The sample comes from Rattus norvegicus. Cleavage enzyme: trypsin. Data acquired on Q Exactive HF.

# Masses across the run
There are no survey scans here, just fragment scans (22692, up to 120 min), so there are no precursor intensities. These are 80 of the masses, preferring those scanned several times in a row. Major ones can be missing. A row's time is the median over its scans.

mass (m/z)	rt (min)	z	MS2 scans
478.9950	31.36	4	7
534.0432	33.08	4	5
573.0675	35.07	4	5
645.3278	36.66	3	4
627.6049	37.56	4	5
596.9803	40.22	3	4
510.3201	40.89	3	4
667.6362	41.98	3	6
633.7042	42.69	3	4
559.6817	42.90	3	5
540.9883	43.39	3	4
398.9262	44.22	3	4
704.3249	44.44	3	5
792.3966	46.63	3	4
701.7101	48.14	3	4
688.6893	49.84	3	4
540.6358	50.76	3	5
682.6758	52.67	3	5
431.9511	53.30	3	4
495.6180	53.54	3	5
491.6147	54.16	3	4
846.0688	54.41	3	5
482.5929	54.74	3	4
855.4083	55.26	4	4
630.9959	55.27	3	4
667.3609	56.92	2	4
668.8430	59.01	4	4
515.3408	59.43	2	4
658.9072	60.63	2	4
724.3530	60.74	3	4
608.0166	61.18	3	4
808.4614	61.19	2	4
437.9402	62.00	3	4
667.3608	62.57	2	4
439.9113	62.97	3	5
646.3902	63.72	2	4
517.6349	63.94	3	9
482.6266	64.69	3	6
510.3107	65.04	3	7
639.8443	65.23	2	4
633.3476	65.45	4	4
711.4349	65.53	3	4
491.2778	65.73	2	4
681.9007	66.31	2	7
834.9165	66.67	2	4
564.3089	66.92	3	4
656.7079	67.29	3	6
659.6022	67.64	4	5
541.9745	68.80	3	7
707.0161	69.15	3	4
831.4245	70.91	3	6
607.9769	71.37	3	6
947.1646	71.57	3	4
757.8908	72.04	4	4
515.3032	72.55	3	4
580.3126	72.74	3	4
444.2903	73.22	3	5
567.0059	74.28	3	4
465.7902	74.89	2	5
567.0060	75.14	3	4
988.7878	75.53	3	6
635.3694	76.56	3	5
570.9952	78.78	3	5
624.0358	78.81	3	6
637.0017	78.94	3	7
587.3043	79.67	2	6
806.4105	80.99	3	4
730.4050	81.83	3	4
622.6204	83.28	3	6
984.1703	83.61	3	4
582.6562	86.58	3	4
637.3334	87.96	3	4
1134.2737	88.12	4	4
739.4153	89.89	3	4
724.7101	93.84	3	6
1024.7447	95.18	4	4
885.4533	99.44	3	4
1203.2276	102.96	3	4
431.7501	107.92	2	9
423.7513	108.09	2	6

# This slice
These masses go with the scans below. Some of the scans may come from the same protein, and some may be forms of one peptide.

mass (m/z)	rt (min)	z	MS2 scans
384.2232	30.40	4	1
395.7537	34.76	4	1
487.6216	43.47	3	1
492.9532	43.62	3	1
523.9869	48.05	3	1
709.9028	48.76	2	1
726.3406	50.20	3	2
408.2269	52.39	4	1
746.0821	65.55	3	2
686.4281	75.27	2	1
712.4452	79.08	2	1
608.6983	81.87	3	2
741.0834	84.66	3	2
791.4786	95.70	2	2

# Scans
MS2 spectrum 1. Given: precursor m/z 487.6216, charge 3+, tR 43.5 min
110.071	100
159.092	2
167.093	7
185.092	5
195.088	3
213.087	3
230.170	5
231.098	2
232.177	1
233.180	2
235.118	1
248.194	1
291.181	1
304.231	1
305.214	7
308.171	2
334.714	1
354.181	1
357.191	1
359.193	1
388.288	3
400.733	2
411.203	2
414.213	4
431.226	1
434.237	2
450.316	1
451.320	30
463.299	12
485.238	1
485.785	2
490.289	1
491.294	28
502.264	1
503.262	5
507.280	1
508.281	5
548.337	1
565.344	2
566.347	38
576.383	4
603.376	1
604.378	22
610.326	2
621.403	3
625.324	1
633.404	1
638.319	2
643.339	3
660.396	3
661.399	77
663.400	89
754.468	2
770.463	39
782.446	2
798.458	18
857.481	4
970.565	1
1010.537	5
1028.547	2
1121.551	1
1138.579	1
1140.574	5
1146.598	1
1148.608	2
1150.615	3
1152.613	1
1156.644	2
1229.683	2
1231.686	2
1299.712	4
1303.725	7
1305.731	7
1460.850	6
Rank 1: (+304.21)-WLGHPDK(+304.21)
Confidence in the match: 99%
What each peak is:
- 110.071: immonium H
- 159.092: immonium W
- 167.093: internal-GH-CO
- 185.092: internal-PD-CO
- 195.088: internal-GH
- 213.087: internal-PD
- 235.118: internal-HP
- 305.214: intact tag
- 308.171: internal-LGH
- 400.733: y(4)^2+
- 451.320: y(1)
- 463.299: a(1)
- 485.785: y(6)^2+
- 491.294: b(1)
- 548.337: y(2)-H2O
- 566.347: y(2)
- 576.383: a(2)
- 604.378: b(2)
- 633.404: a(3)
- 661.399: b(3)
- 663.400: y(3)
- 770.463: a(4)
- 782.446: y(4)-H2O
- 798.458: b(4)
- 857.481: y(5)
- 970.565: y(6)
- 1010.537: b(6)
- 1460.850: precursor

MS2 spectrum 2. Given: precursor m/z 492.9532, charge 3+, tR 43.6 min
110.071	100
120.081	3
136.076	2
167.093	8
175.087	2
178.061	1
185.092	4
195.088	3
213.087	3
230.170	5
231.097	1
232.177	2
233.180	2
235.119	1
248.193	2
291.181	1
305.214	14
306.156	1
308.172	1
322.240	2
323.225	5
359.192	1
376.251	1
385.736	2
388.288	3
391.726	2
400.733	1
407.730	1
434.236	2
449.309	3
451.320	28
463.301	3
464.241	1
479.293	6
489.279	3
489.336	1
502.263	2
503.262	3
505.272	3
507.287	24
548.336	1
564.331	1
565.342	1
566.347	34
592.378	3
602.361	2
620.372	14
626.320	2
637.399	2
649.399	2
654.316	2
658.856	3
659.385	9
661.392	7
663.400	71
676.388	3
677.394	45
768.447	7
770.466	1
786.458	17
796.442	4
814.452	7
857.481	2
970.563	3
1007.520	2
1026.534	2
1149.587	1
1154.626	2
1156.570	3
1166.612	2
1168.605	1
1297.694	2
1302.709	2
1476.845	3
Relative to scan 1, this peptide measures about 15.99 Da heavier. The peaks in common include scan 1's y(1), y(2), y(3), y(4)^2+, y(5) and y(6). Moved by the same mass: scan 1's b(1) to 507.287, b(2) to 620.372, b(3) to 677.394, b(4) to 814.452, b(6) to 1026.534.
Rank 1: (+304.21)-W(+15.99)LGHPDK(+304.21)
Confidence in the match: 90%
What each peak is:
- 110.071: immonium H
- 167.093: internal-GH-CO
- 185.092: internal-PD-CO
- 195.088: internal-GH
- 213.087: internal-PD
- 235.119: internal-HP
- 305.214: intact tag
- 308.172: internal-LGH
- 391.726: y(4)-H2O^2+
- 400.733: y(4)^2+
- 407.730: b(4)^2+
- 451.320: y(1)
- 479.293: a(1)
- 507.287: b(1)
- 548.336: y(2)-H2O
- 566.347: y(2)
- 592.378: a(2)
- 602.361: b(2)-H2O
- 620.372: b(2)
- 649.399: a(3)
- 659.385: b(3)-H2O
- 663.400: y(3)
- 677.394: b(3)
- 786.458: a(4)
- 796.442: b(4)-H2O
- 814.452: b(4)
- 857.481: y(5)
- 970.563: y(6)
- 1026.534: b(6)
- 1476.845: precursor

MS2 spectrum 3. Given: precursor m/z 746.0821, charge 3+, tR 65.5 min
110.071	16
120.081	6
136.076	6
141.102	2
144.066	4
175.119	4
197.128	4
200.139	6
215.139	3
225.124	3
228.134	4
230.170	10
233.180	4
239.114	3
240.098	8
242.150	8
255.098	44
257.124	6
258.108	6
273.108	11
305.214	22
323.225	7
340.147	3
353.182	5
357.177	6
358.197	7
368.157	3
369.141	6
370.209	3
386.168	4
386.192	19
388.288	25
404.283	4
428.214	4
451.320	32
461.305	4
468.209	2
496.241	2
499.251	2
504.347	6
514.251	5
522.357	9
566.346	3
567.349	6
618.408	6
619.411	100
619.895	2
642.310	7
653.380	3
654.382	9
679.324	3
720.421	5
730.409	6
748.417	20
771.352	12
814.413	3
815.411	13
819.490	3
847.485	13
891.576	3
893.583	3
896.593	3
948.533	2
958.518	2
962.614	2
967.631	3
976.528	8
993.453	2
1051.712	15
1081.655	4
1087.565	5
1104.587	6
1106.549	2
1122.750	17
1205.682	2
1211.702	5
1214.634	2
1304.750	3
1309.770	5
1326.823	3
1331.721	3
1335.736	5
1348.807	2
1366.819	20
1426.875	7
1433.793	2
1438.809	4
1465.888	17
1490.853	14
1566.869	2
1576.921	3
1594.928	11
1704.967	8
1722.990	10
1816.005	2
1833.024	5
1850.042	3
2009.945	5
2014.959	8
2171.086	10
Rank 1: (+42.01)-TELQQEVEDAK(+304.21)PAK(+304.21)
Confidence in the match: 99%
What each peak is:
- 144.066: b(1)
- 240.098: internal-QE-H2O
- 242.150: internal-LQ
- 255.098: b(2)-H2O
- 257.124: internal-QQ
- 258.108: internal-QE
- 273.108: b(2)
- 305.214: intact tag
- 357.177: internal-QEV
- 358.197: a(3)
- 368.157: internal-QQE-H2O
- 370.209: internal-LQQ
- 386.168: internal-QQE
- 386.192: b(3)
- 451.320: y(1)
- 496.241: b(4)-H2O
- 499.251: internal-ELQQ
- 504.347: y(2)-H2O
- 514.251: b(4)
- 522.357: y(2)
- 619.411: y(3)
- 642.310: b(5)
- 748.417: internal-EDAK(+304.21)
- 771.352: b(6)
- 1051.712: y(4)
- 1122.750: y(5)
- 1348.807: y(7)-H2O
- 1366.819: y(7)
- 1465.888: y(8)
- 1576.921: y(9)-H2O
- 1594.928: y(9)
- 1704.967: y(10)-H2O
- 1722.990: y(10)
- 1833.024: y(11)-H2O

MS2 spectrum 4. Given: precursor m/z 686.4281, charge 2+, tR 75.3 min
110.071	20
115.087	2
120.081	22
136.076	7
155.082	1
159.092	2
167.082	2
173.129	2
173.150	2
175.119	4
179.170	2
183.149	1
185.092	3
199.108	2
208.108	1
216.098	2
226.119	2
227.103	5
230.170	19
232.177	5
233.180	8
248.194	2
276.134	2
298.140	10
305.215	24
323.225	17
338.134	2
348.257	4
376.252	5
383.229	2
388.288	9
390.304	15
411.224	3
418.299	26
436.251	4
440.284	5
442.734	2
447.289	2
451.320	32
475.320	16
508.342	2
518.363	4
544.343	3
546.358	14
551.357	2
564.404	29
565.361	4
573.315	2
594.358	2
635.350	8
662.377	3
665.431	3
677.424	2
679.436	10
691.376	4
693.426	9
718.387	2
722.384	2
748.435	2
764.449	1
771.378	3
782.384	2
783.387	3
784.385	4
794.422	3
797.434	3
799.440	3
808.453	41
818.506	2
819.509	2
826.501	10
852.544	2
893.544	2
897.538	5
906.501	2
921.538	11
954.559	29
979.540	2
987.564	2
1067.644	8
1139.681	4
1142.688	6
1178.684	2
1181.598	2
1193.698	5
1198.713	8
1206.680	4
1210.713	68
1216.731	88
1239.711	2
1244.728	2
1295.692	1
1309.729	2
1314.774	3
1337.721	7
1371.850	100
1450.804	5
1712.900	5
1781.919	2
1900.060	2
Rank 1: (+304.21)-IGAFDLK(+304.21)
Confidence in the match: 99%
What each peak is:
- 120.081: immonium F
- 276.134: internal-GAF
- 305.215: intact tag
- 390.304: a(1)
- 418.299: b(1)
- 451.320: y(1)
- 475.320: b(2)
- 518.363: a(3)
- 546.358: b(3)
- 564.404: y(2)
- 665.431: a(4)
- 677.424: precursor-H2O^2+
- 679.436: y(3)
- 693.426: b(4)
- 808.453: b(5)
- 826.501: y(4)
- 893.544: a(6)
- 897.538: y(5)
- 921.538: b(6)
- 954.559: y(6)
- 1371.850: precursor

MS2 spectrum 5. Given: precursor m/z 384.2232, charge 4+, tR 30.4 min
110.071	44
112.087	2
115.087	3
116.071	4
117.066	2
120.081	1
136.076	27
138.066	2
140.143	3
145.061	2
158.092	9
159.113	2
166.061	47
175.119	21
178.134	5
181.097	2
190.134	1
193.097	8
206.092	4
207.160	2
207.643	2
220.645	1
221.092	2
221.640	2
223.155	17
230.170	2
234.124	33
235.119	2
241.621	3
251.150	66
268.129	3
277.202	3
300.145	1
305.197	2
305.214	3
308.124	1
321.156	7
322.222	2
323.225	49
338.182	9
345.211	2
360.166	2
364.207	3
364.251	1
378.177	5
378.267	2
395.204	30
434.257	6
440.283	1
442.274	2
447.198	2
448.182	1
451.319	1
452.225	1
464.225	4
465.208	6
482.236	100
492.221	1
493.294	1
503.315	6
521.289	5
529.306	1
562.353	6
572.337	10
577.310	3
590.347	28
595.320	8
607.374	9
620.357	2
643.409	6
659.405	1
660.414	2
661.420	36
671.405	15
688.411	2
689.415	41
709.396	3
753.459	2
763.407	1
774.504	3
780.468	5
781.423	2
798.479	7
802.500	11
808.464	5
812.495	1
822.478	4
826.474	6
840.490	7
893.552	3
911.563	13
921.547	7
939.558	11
Rank 1: (+304.21)-IHPTSVISGYR
Confidence in the match: 95%
What each peak is:
- 110.071: immonium H
- 112.087: immonium R-NH3
- 136.076: immonium Y
- 158.092: y(1)-NH3
- 175.119: y(1)
- 241.621: y(4)^2+
- 305.214: intact tag
- 308.124: internal-SGY
- 321.156: y(2)-NH3
- 338.182: y(2)
- 378.177: y(3)-NH3
- 395.204: y(3)
- 464.225: y(4)-H2O
- 465.208: y(4)-NH3
- 482.236: y(4)
- 577.310: y(5)-H2O
- 595.320: y(5)
- 753.459: b(4)
- 763.407: y(7)-H2O
- 781.423: y(7)
- 812.495: a(5)
- 822.478: b(5)-H2O
- 840.490: b(5)
- 911.563: a(6)
- 921.547: b(6)-H2O
- 939.558: b(6)

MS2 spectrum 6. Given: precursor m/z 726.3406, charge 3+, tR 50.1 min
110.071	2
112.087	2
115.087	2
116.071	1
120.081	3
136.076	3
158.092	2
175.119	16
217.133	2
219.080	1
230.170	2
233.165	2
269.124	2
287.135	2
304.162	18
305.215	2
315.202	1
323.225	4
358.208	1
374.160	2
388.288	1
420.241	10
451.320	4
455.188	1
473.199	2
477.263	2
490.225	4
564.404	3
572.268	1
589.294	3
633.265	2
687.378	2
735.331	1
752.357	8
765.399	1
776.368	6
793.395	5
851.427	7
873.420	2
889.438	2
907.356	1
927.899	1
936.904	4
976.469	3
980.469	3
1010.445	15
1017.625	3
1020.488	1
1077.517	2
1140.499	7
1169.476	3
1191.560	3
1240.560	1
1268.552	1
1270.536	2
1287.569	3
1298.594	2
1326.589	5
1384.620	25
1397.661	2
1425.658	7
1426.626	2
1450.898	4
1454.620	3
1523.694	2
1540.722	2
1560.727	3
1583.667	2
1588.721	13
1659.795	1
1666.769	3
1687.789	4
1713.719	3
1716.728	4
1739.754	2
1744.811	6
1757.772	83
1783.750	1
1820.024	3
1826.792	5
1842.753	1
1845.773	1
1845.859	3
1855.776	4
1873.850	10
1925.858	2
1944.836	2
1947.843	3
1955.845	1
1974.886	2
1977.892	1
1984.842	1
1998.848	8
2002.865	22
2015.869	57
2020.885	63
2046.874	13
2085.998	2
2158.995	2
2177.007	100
Rank 1: (+304.21)-N(+0.98)GC(+57.02)RPFC(+57.02)EVYVGEER
Confidence in the match: 99%
What each peak is:
- 112.087: immonium R-NH3
- 120.081: immonium F
- 136.076: immonium Y
- 158.092: y(1)-NH3
- 175.119: y(1)
- 287.135: y(2)-NH3
- 304.162: y(2)
- 305.215: intact tag
- 374.160: internal-GC(+57.02)R
- 420.241: b(1)
- 473.199: y(4)-NH3
- 477.263: b(2)
- 490.225: y(4)
- 572.268: y(5)-NH3
- 589.294: y(5)
- 735.331: y(6)-NH3
- 752.357: y(6)
- 765.399: a(4)
- 776.368: b(4)-NH3
- 793.395: b(4)
- 851.427: y(7)
- 873.420: b(5)-NH3
- 980.469: y(8)
- 1020.488: b(6)-NH3
- 1140.499: y(9)
- 1270.536: y(10)-NH3
- 1287.569: y(10)
- 1298.594: a(8)
- 1326.589: b(8)
- 1384.620: y(11)
- 1397.661: a(9)
- 1425.658: b(9)
- 1523.694: y(12)-NH3
- 1540.722: y(12)
- 1560.727: a(10)
- 1588.721: b(10)
- 1659.795: a(11)
- 1687.789: b(11)
- 1739.754: y(14)-H2O
- 1744.811: b(12)
- 1757.772: y(14)
- 1845.859: a(13)
- 1873.850: b(13)
- 2177.007: precursor

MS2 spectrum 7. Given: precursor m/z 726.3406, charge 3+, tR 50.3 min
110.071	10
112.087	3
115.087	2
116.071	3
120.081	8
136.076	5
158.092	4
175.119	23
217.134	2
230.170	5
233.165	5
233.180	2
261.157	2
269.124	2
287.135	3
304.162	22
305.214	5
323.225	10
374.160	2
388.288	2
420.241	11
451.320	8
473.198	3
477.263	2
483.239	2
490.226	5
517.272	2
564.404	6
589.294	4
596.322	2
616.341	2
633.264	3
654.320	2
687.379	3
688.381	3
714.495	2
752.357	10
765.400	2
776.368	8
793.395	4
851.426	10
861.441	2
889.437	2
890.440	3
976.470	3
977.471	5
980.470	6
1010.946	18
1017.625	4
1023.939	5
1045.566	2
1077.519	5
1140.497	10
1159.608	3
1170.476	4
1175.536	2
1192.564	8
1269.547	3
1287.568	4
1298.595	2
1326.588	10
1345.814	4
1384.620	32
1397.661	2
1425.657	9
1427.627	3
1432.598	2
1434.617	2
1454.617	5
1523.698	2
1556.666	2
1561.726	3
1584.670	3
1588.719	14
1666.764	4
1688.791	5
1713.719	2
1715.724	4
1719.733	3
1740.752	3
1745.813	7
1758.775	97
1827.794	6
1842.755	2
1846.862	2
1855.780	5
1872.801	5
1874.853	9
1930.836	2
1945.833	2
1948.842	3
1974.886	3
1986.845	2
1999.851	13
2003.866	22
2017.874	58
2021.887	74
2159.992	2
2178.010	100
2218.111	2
Same precursor as scan 6 and at about the same time. Recurring here: scan 6's y(4), y(5), y(6), y(7), y(8), y(9), y(10) and y(11).
Rank 1: (+304.21)-N(+0.98)GC(+57.02)RPFC(+57.02)EVYVGEER
Confidence in the match: 99%
What each peak is:
- 112.087: immonium R-NH3
- 120.081: immonium F
- 136.076: immonium Y
- 158.092: y(1)-NH3
- 175.119: y(1)
- 287.135: y(2)-NH3
- 304.162: y(2)
- 305.214: intact tag
- 374.160: internal-GC(+57.02)R
- 420.241: b(1)
- 473.198: y(4)-NH3
- 477.263: b(2)
- 490.226: y(4)
- 589.294: y(5)
- 752.357: y(6)
- 765.400: a(4)
- 776.368: b(4)-NH3
- 793.395: b(4)
- 851.426: y(7)
- 890.440: b(5)
- 980.470: y(8)
- 1140.497: y(9)
- 1269.547: y(10)-H2O
- 1287.568: y(10)
- 1298.595: a(8)
- 1326.588: b(8)
- 1384.620: y(11)
- 1397.661: a(9)
- 1425.657: b(9)
- 1523.698: y(12)-NH3
- 1588.719: b(10)
- 1740.752: y(14)-NH3

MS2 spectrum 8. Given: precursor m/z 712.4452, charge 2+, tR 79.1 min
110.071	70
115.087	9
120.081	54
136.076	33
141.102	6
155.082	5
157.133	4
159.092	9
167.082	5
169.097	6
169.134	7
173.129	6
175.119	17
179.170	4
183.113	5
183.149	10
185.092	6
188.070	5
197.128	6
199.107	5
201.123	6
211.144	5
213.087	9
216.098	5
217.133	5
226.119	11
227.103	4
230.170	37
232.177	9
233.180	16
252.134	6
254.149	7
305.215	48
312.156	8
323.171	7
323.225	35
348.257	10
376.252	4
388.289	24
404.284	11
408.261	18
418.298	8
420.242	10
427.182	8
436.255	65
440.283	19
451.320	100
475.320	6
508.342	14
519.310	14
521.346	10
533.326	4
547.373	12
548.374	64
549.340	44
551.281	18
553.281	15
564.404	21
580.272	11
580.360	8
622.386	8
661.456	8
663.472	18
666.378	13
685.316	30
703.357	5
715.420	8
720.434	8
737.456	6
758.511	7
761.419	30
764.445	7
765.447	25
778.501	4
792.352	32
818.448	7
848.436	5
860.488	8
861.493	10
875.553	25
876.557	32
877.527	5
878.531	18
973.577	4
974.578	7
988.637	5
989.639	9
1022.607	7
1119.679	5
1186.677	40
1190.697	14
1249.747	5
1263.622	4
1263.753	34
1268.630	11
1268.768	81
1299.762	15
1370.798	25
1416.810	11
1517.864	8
Rank 1: (+304.21)-MLPDVLK(+304.21)
Confidence in the match: 99%
What each peak is:
- 305.215: intact tag
- 312.156: internal-PDV
- 408.261: a(1)
- 436.255: b(1)
- 451.320: y(1)
- 521.346: a(2)
- 547.373: y(2)-NH3
- 549.340: b(2)
- 564.404: y(2)
- 663.472: y(3)
- 761.419: b(4)
- 778.501: y(4)
- 860.488: b(5)
- 875.553: y(5)
- 973.577: b(6)
- 988.637: y(6)
Probable second peptide in the scan: (+304.21)-RPLEATVDLAFPPGALHPLPK(+304.21) (4+, m/z 712.67): y(2) 548.374, y(3) 661.456, y(4) 758.511, b(8) 1186.677, b(9) 1299.762, b(10) 1370.798, b(11) 1517.864

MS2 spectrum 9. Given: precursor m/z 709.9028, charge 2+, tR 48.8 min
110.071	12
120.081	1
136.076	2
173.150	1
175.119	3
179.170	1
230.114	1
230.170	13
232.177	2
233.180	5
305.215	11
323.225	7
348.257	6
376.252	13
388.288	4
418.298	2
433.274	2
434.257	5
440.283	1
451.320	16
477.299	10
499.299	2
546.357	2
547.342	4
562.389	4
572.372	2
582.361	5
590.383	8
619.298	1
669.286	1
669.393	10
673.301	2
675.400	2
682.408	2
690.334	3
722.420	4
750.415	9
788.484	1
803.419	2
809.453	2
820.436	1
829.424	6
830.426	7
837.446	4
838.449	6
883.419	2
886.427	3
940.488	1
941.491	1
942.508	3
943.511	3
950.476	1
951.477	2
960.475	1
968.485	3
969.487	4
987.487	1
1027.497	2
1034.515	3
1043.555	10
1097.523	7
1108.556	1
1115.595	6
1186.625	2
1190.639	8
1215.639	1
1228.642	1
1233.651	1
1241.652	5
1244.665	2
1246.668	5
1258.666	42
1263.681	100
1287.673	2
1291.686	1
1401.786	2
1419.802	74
Rank 1: (+304.21)-ATLC(+57.02)SMK(+304.21)
Confidence in the match: 99%
What each peak is:
- 305.215: intact tag
- 348.257: a(1)
- 376.252: b(1)
- 451.320: y(1)
- 477.299: b(2)
- 562.389: a(3)
- 572.372: b(3)-H2O
- 582.361: y(2)
- 590.383: b(3)
- 669.393: y(3)
- 722.420: a(4)
- 750.415: b(4)
- 809.453: a(5)
- 829.424: y(4)
- 837.446: b(5)
- 940.488: a(6)
- 942.508: y(5)
- 950.476: b(6)-H2O
- 968.485: b(6)
- 1043.555: y(6)

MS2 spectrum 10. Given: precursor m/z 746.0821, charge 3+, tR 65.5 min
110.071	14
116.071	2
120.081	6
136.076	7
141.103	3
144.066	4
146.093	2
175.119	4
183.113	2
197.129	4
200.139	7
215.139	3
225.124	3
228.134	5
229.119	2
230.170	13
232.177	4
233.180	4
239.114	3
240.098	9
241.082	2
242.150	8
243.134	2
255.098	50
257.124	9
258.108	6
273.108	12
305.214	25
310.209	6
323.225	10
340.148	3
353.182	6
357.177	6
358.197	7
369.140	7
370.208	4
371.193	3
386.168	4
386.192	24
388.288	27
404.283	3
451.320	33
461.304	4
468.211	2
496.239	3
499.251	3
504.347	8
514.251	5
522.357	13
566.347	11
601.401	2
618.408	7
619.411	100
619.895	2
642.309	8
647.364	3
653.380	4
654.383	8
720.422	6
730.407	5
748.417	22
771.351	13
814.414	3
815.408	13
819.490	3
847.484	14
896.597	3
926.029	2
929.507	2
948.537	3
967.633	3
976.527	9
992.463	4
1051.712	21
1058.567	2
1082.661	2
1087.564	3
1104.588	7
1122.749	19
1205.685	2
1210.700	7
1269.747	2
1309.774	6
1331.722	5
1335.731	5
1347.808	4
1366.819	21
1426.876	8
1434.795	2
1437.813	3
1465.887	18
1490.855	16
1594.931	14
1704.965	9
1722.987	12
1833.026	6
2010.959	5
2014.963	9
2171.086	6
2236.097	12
The same precursor as scan 3 and at about the same time. The peaks in common include scan 3's y(2), y(3), y(4), y(5), y(7), y(8), y(9) and y(10).
Rank 1: (+42.01)-TELQQEVEDAK(+304.21)PAK(+304.21)
Confidence in the match: 99%
What each peak is:
- 116.071: a(1)
- 144.066: b(1)
- 215.139: internal-EL-CO
- 225.124: internal-EL-H2O
- 229.119: internal-EV
- 240.098: internal-QE-H2O
- 242.150: internal-LQ
- 243.134: internal-EL
- 255.098: b(2)-H2O
- 257.124: internal-QQ
- 258.108: internal-QE
- 273.108: b(2)
- 305.214: intact tag
- 310.209: y(3)^2+
- 353.182: internal-ELQ-H2O
- 357.177: internal-QEV
- 358.197: a(3)
- 370.208: internal-LQQ
- 371.193: internal-ELQ
- 386.168: internal-QQE
- 386.192: b(3)
- 451.320: y(1)
- 496.239: b(4)-H2O
- 499.251: internal-ELQQ
- 504.347: y(2)-H2O
- 514.251: b(4)
- 522.357: y(2)
- 601.401: y(3)-H2O
- 619.411: y(3)
- 642.309: b(5)
- 748.417: internal-EDAK(+304.21)
- 771.351: b(6)
- 926.029: y(11)^2+
- 1051.712: y(4)
- 1122.749: y(5)
- 1366.819: y(7)
- 1465.887: y(8)
- 1594.931: y(9)
- 1704.965: y(10)-H2O
- 1722.987: y(10)
- 1833.026: y(11)-H2O

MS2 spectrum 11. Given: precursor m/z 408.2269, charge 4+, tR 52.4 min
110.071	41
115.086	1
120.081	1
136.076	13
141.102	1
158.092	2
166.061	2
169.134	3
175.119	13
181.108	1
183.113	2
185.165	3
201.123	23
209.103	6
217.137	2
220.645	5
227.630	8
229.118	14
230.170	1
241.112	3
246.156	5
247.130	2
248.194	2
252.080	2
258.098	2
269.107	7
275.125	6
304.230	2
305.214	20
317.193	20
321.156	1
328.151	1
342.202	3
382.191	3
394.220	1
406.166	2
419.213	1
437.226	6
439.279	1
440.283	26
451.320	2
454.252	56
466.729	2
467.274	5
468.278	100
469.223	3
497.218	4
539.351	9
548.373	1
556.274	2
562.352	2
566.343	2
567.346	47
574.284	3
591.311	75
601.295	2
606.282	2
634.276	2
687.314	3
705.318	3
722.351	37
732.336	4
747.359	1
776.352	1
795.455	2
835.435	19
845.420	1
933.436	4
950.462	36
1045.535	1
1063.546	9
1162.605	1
Rank 1: (+304.21)-YVIDLMHHAAR
Confidence in the match: 99%
What each peak is:
- 110.071: immonium H
- 136.076: immonium Y
- 158.092: y(1)-NH3
- 175.119: y(1)
- 181.108: internal-HA-CO
- 201.123: internal-ID-CO
- 209.103: internal-HA
- 227.630: y(4)^2+
- 229.118: internal-ID
- 241.112: internal-MH-CO
- 246.156: y(2)
- 247.130: internal-HH-CO
- 269.107: internal-MH
- 275.125: internal-HH
- 305.214: intact tag
- 317.193: y(3)
- 342.202: internal-IDL
- 382.191: internal-LMH
- 406.166: internal-MHH
- 437.226: y(4)-NH3
- 440.283: a(1)
- 454.252: y(4)
- 466.729: y(8)-H2O^2+
- 468.278: b(1)
- 497.218: internal-DLMH
- 539.351: a(2)
- 567.346: b(2)
- 574.284: y(5)-NH3
- 591.311: y(5)
- 705.318: y(6)-NH3
- 722.351: y(6)
- 795.455: b(4)
- 835.435: y(7)
- 933.436: y(8)-NH3
- 950.462: y(8)
- 1045.535: y(9)-H2O
- 1063.546: y(9)
- 1162.605: y(10)

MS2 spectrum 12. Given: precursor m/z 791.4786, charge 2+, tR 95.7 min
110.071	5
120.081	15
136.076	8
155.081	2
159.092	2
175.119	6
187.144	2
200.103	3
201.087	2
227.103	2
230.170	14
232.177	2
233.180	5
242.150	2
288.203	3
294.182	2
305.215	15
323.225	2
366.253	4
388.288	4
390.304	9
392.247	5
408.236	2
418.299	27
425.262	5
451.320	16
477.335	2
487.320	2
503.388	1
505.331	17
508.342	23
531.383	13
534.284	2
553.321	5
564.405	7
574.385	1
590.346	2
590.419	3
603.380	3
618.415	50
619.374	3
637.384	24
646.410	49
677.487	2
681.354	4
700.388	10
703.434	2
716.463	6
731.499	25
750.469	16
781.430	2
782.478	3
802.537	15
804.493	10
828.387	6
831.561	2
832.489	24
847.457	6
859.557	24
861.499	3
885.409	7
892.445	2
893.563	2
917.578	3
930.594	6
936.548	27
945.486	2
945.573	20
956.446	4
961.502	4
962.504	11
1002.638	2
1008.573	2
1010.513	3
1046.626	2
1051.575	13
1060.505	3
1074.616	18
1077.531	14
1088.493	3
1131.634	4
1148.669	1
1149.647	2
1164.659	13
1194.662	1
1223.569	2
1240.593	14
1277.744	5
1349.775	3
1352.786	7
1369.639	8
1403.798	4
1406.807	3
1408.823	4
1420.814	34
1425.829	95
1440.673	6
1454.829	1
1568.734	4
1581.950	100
Rank 1: (+304.21)-LLDWIEGK(+304.21)
Confidence in the match: 99%
What each peak is:
- 159.092: immonium W
- 305.215: intact tag
- 390.304: a(1)
- 418.299: b(1)
- 451.320: y(1)
- 503.388: a(2)
- 508.342: y(2)
- 531.383: b(2)
- 618.415: a(3)
- 619.374: y(3)-H2O
- 637.384: y(3)
- 646.410: b(3)
- 750.469: y(4)
- 782.478: precursor-H2O^2+
- 804.493: a(4)
- 832.489: b(4)
- 917.578: a(5)
- 936.548: y(5)
- 945.573: b(5)
- 1046.626: a(6)
- 1051.575: y(6)
- 1074.616: b(6)
- 1131.634: b(7)
- 1164.659: y(7)
- 1581.950: precursor
Probable second peptide in the scan: (+304.21)-SLLLAGAAEYDNFFQHLR (3+, m/z 790.42): y(1) 175.119, y(2) 288.203, y(3) 425.262, b(2) 505.331, y(4) 553.321, y(5) 700.388, b(4) 731.499, b(5) 802.537, y(6) 847.457, b(6) 859.557, b(7) 930.594, y(7) 961.502

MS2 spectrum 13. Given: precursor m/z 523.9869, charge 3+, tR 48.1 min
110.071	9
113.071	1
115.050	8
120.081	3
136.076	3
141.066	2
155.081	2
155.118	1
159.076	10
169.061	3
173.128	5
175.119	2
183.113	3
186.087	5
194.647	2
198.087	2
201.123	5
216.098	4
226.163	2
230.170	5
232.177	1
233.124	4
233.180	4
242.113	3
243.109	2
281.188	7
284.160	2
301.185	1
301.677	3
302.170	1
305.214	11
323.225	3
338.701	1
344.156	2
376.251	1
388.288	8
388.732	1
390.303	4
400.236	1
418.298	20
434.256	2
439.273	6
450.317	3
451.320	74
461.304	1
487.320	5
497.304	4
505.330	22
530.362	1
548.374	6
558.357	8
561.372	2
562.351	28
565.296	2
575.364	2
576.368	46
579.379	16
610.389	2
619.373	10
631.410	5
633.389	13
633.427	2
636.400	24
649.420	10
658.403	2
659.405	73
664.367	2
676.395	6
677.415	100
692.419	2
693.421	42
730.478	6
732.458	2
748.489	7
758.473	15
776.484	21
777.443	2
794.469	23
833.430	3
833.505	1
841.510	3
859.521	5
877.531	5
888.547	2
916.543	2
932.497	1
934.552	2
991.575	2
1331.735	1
Rank 1: (+304.21)-LSATVTGGQK(+304.21)
Confidence in the match: 99%
What each peak is:
- 115.050: internal-GG
- 141.066: internal-SA-H2O
- 159.076: internal-SA
- 173.128: internal-TV-CO
- 183.113: internal-TV-H2O
- 186.087: internal-GQ
- 198.087: internal-TGG-H2O
- 201.123: internal-TV
- 216.098: internal-TGG
- 226.163: y(1)^2+
- 243.109: internal-GGQ
- 284.160: internal-TVT-H2O
- 302.170: internal-TVT
- 305.214: intact tag
- 338.701: y(4)-NH3^2+
- 344.156: internal-TGGQ
- 388.732: y(5)-H2O^2+
- 390.303: a(1)
- 418.298: b(1)
- 451.320: y(1)
- 487.320: b(2)-H2O
- 505.330: b(2)
- 548.374: a(3)
- 558.357: b(3)-H2O
- 561.372: y(2)-H2O
- 562.351: y(2)-NH3
- 576.368: b(3)
- 579.379: y(2)
- 619.373: y(3)-NH3
- 636.400: y(3)
- 649.420: a(4)
- 659.405: b(4)-H2O
- 676.395: y(4)-NH3
- 677.415: b(4)
- 693.421: y(4)
- 748.489: a(5)
- 758.473: b(5)-H2O
- 776.484: b(5)
- 777.443: y(5)-NH3
- 794.469: y(5)
- 859.521: b(6)-H2O
- 877.531: b(6)
- 916.543: b(7)-H2O
- 934.552: b(7)
- 991.575: b(8)

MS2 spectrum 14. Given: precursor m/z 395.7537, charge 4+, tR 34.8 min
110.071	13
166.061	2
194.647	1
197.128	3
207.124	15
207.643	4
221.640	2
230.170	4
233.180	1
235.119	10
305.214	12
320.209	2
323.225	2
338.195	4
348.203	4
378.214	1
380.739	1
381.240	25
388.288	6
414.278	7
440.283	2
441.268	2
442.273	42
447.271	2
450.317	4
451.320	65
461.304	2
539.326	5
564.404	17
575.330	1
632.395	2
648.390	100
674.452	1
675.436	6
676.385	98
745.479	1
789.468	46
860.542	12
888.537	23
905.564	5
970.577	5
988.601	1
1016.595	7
Rank 1: (+304.21)-HPHIVQLK(+304.21)
Confidence in the match: 99%
What each peak is:
- 110.071: immonium H
- 207.124: internal-PH-CO
- 221.640: b(1)^2+
- 235.119: internal-PH
- 305.214: intact tag
- 348.203: internal-PHI
- 414.278: a(1)
- 442.273: b(1)
- 447.271: internal-PHIV
- 451.320: y(1)
- 539.326: b(2)
- 564.404: y(2)
- 575.330: internal-PHIVQ
- 648.390: a(3)
- 674.452: y(3)-H2O
- 675.436: y(3)-NH3
- 676.385: b(3)
- 789.468: b(4)
- 860.542: a(5)
- 888.537: b(5)
- 988.601: a(6)
- 1016.595: b(6)

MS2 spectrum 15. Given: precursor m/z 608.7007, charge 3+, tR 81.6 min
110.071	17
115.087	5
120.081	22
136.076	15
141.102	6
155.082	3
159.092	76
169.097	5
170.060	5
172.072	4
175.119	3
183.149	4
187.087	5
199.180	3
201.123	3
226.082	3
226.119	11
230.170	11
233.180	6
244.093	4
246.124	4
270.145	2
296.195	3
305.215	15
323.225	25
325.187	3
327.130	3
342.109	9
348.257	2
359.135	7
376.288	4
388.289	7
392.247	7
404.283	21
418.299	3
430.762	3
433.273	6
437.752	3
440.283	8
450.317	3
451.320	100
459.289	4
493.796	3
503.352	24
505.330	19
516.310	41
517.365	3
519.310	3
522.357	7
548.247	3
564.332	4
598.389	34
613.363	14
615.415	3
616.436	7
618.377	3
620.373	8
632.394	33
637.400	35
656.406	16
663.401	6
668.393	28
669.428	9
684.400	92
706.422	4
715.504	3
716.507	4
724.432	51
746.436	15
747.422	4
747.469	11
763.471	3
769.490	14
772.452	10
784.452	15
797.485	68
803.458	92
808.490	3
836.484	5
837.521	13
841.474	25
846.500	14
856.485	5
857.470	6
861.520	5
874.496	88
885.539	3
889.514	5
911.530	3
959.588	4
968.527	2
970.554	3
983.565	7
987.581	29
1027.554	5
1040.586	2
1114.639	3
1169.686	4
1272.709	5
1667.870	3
Rank 1: (+304.21)-VVENGALLSWK(+304.21)
Confidence in the match: 99%
What each peak is:
- 159.092: immonium W
- 172.072: internal-NG
- 201.123: internal-LS
- 226.082: internal-EN-H2O
- 244.093: internal-EN
- 305.215: intact tag
- 376.288: a(1)
- 404.283: b(1)
- 451.320: y(1)
- 503.352: b(2)
- 620.373: y(2)-NH3
- 632.394: b(3)
- 637.400: y(2)
- 706.422: y(3)-H2O
- 724.432: y(3)
- 746.436: b(4)
- 803.458: b(5)
- 837.521: y(4)
- 846.500: a(6)
- 856.485: b(6)-H2O
- 857.470: b(6)-NH3
- 874.496: b(6)
- 959.588: a(7)
- 970.554: b(7)-NH3
- 987.581: b(7)
- 1169.686: b(9)-H2O

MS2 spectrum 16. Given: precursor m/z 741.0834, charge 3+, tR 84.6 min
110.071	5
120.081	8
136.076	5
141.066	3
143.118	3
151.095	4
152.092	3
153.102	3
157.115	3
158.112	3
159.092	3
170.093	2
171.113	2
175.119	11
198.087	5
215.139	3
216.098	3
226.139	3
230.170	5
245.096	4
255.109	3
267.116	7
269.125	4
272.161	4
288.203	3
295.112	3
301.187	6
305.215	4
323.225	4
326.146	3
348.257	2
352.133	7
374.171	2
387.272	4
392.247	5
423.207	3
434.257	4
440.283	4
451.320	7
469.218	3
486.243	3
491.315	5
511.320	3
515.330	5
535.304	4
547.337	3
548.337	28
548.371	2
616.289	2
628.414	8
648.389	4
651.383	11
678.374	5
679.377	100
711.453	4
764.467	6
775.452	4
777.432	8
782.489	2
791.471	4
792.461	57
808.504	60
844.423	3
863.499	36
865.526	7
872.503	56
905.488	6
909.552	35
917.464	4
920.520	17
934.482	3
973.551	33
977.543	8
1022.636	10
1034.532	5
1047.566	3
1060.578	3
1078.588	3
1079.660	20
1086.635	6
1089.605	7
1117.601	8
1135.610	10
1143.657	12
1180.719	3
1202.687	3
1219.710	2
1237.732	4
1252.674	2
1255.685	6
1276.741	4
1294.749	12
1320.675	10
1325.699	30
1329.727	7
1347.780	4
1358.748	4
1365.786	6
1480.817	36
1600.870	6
Rank 1: (+304.21)-SVGMIAGGTGITPM(+15.99)LQVIR
Confidence in the match: 99%
What each peak is:
- 143.118: internal-GI-CO
- 171.113: internal-GI
- 175.119: y(1)
- 198.087: internal-GGT-H2O
- 215.139: internal-IT
- 216.098: internal-GGT
- 245.096: internal-PM(+15.99)
- 272.161: internal-TGI
- 288.203: y(2)
- 305.215: intact tag
- 387.272: y(3)
- 392.247: b(1)
- 491.315: b(2)
- 515.330: y(4)
- 535.304: y(9)-NH3^2+
- 548.337: b(3)
- 628.414: y(5)
- 651.383: a(4)
- 679.377: b(4)
- 711.453: y(6)-CH4SO
- 764.467: a(5)
- 775.452: y(6)
- 792.461: b(5)
- 808.504: y(7)-CH4SO
- 863.499: b(6)
- 872.503: y(7)
- 909.552: y(8)-CH4SO
- 920.520: b(7)
- 973.551: y(8)
- 977.543: b(8)
- 1022.636: y(9)-CH4SO
- 1060.578: b(9)-H2O
- 1078.588: b(9)
- 1079.660: y(10)-CH4SO
- 1086.635: y(9)
- 1117.601: b(10)-H2O
- 1135.610: b(10)
- 1143.657: y(10)
- 1237.732: y(12)-CH4SO
- 1294.749: y(13)-CH4SO
- 1358.748: y(13)
- 1365.786: y(14)-CH4SO

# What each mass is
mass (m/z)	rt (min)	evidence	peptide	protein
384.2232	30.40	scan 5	(+304.21)-IHPTSVISGYR	Tcp1
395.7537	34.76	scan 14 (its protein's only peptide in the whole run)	(+304.21)-HPHIVQLK(+304.21)	Ulk3 (rests on one peptide)
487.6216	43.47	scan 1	(+304.21)-WLGHPDK(+304.21)	Plp1
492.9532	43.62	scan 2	(+304.21)-W(+15.99)LGHPDK(+304.21)	Plp1
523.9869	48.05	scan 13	(+304.21)-LSATVTGGQK(+304.21)	Plp1
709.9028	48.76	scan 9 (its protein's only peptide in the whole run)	(+304.21)-ATLC(+57.02)SMK(+304.21)	Apc (rests on one peptide)
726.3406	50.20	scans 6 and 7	(+304.21)-N(+0.98)GC(+57.02)RPFC(+57.02)EVYVGEER	Gak
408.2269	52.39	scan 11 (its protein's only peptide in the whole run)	(+304.21)-YVIDLMHHAAR	Magi2 (rests on one peptide)
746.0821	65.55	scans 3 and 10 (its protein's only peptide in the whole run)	(+42.01)-TELQQEVEDAK(+304.21)PAK(+304.21)	Gramd2b (rests on one peptide)
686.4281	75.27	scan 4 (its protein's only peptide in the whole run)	(+304.21)-IGAFDLK(+304.21)	Lbr (or a close relative) (rests on one peptide)
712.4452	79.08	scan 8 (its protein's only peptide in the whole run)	(+304.21)-MLPDVLK(+304.21)	Caap1 (rests on one peptide)
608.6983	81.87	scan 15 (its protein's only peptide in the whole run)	(+304.21)-VVENGALLSWK(+304.21)	Dag1 (rests on one peptide)
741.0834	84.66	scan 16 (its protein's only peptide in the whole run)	(+304.21)-SVGMIAGGTGITPM(+15.99)LQVIR	Cyb5r3 (rests on one peptide)
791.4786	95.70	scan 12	(+304.21)-LLDWIEGK(+304.21)	Gak

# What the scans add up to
- Scans 1, 2 and 13: 2 peptides of Myelin proteolipid protein (Plp1, P60203). These scans cover residues 113-122 and 145-151 of its 277 residues.
- Scans 6, 7 and 12: 2 peptides of Cyclin-G-associated kinase (Gak, P97874). These scans cover residues 591-605 and 1214-1221 of its 1305 residues.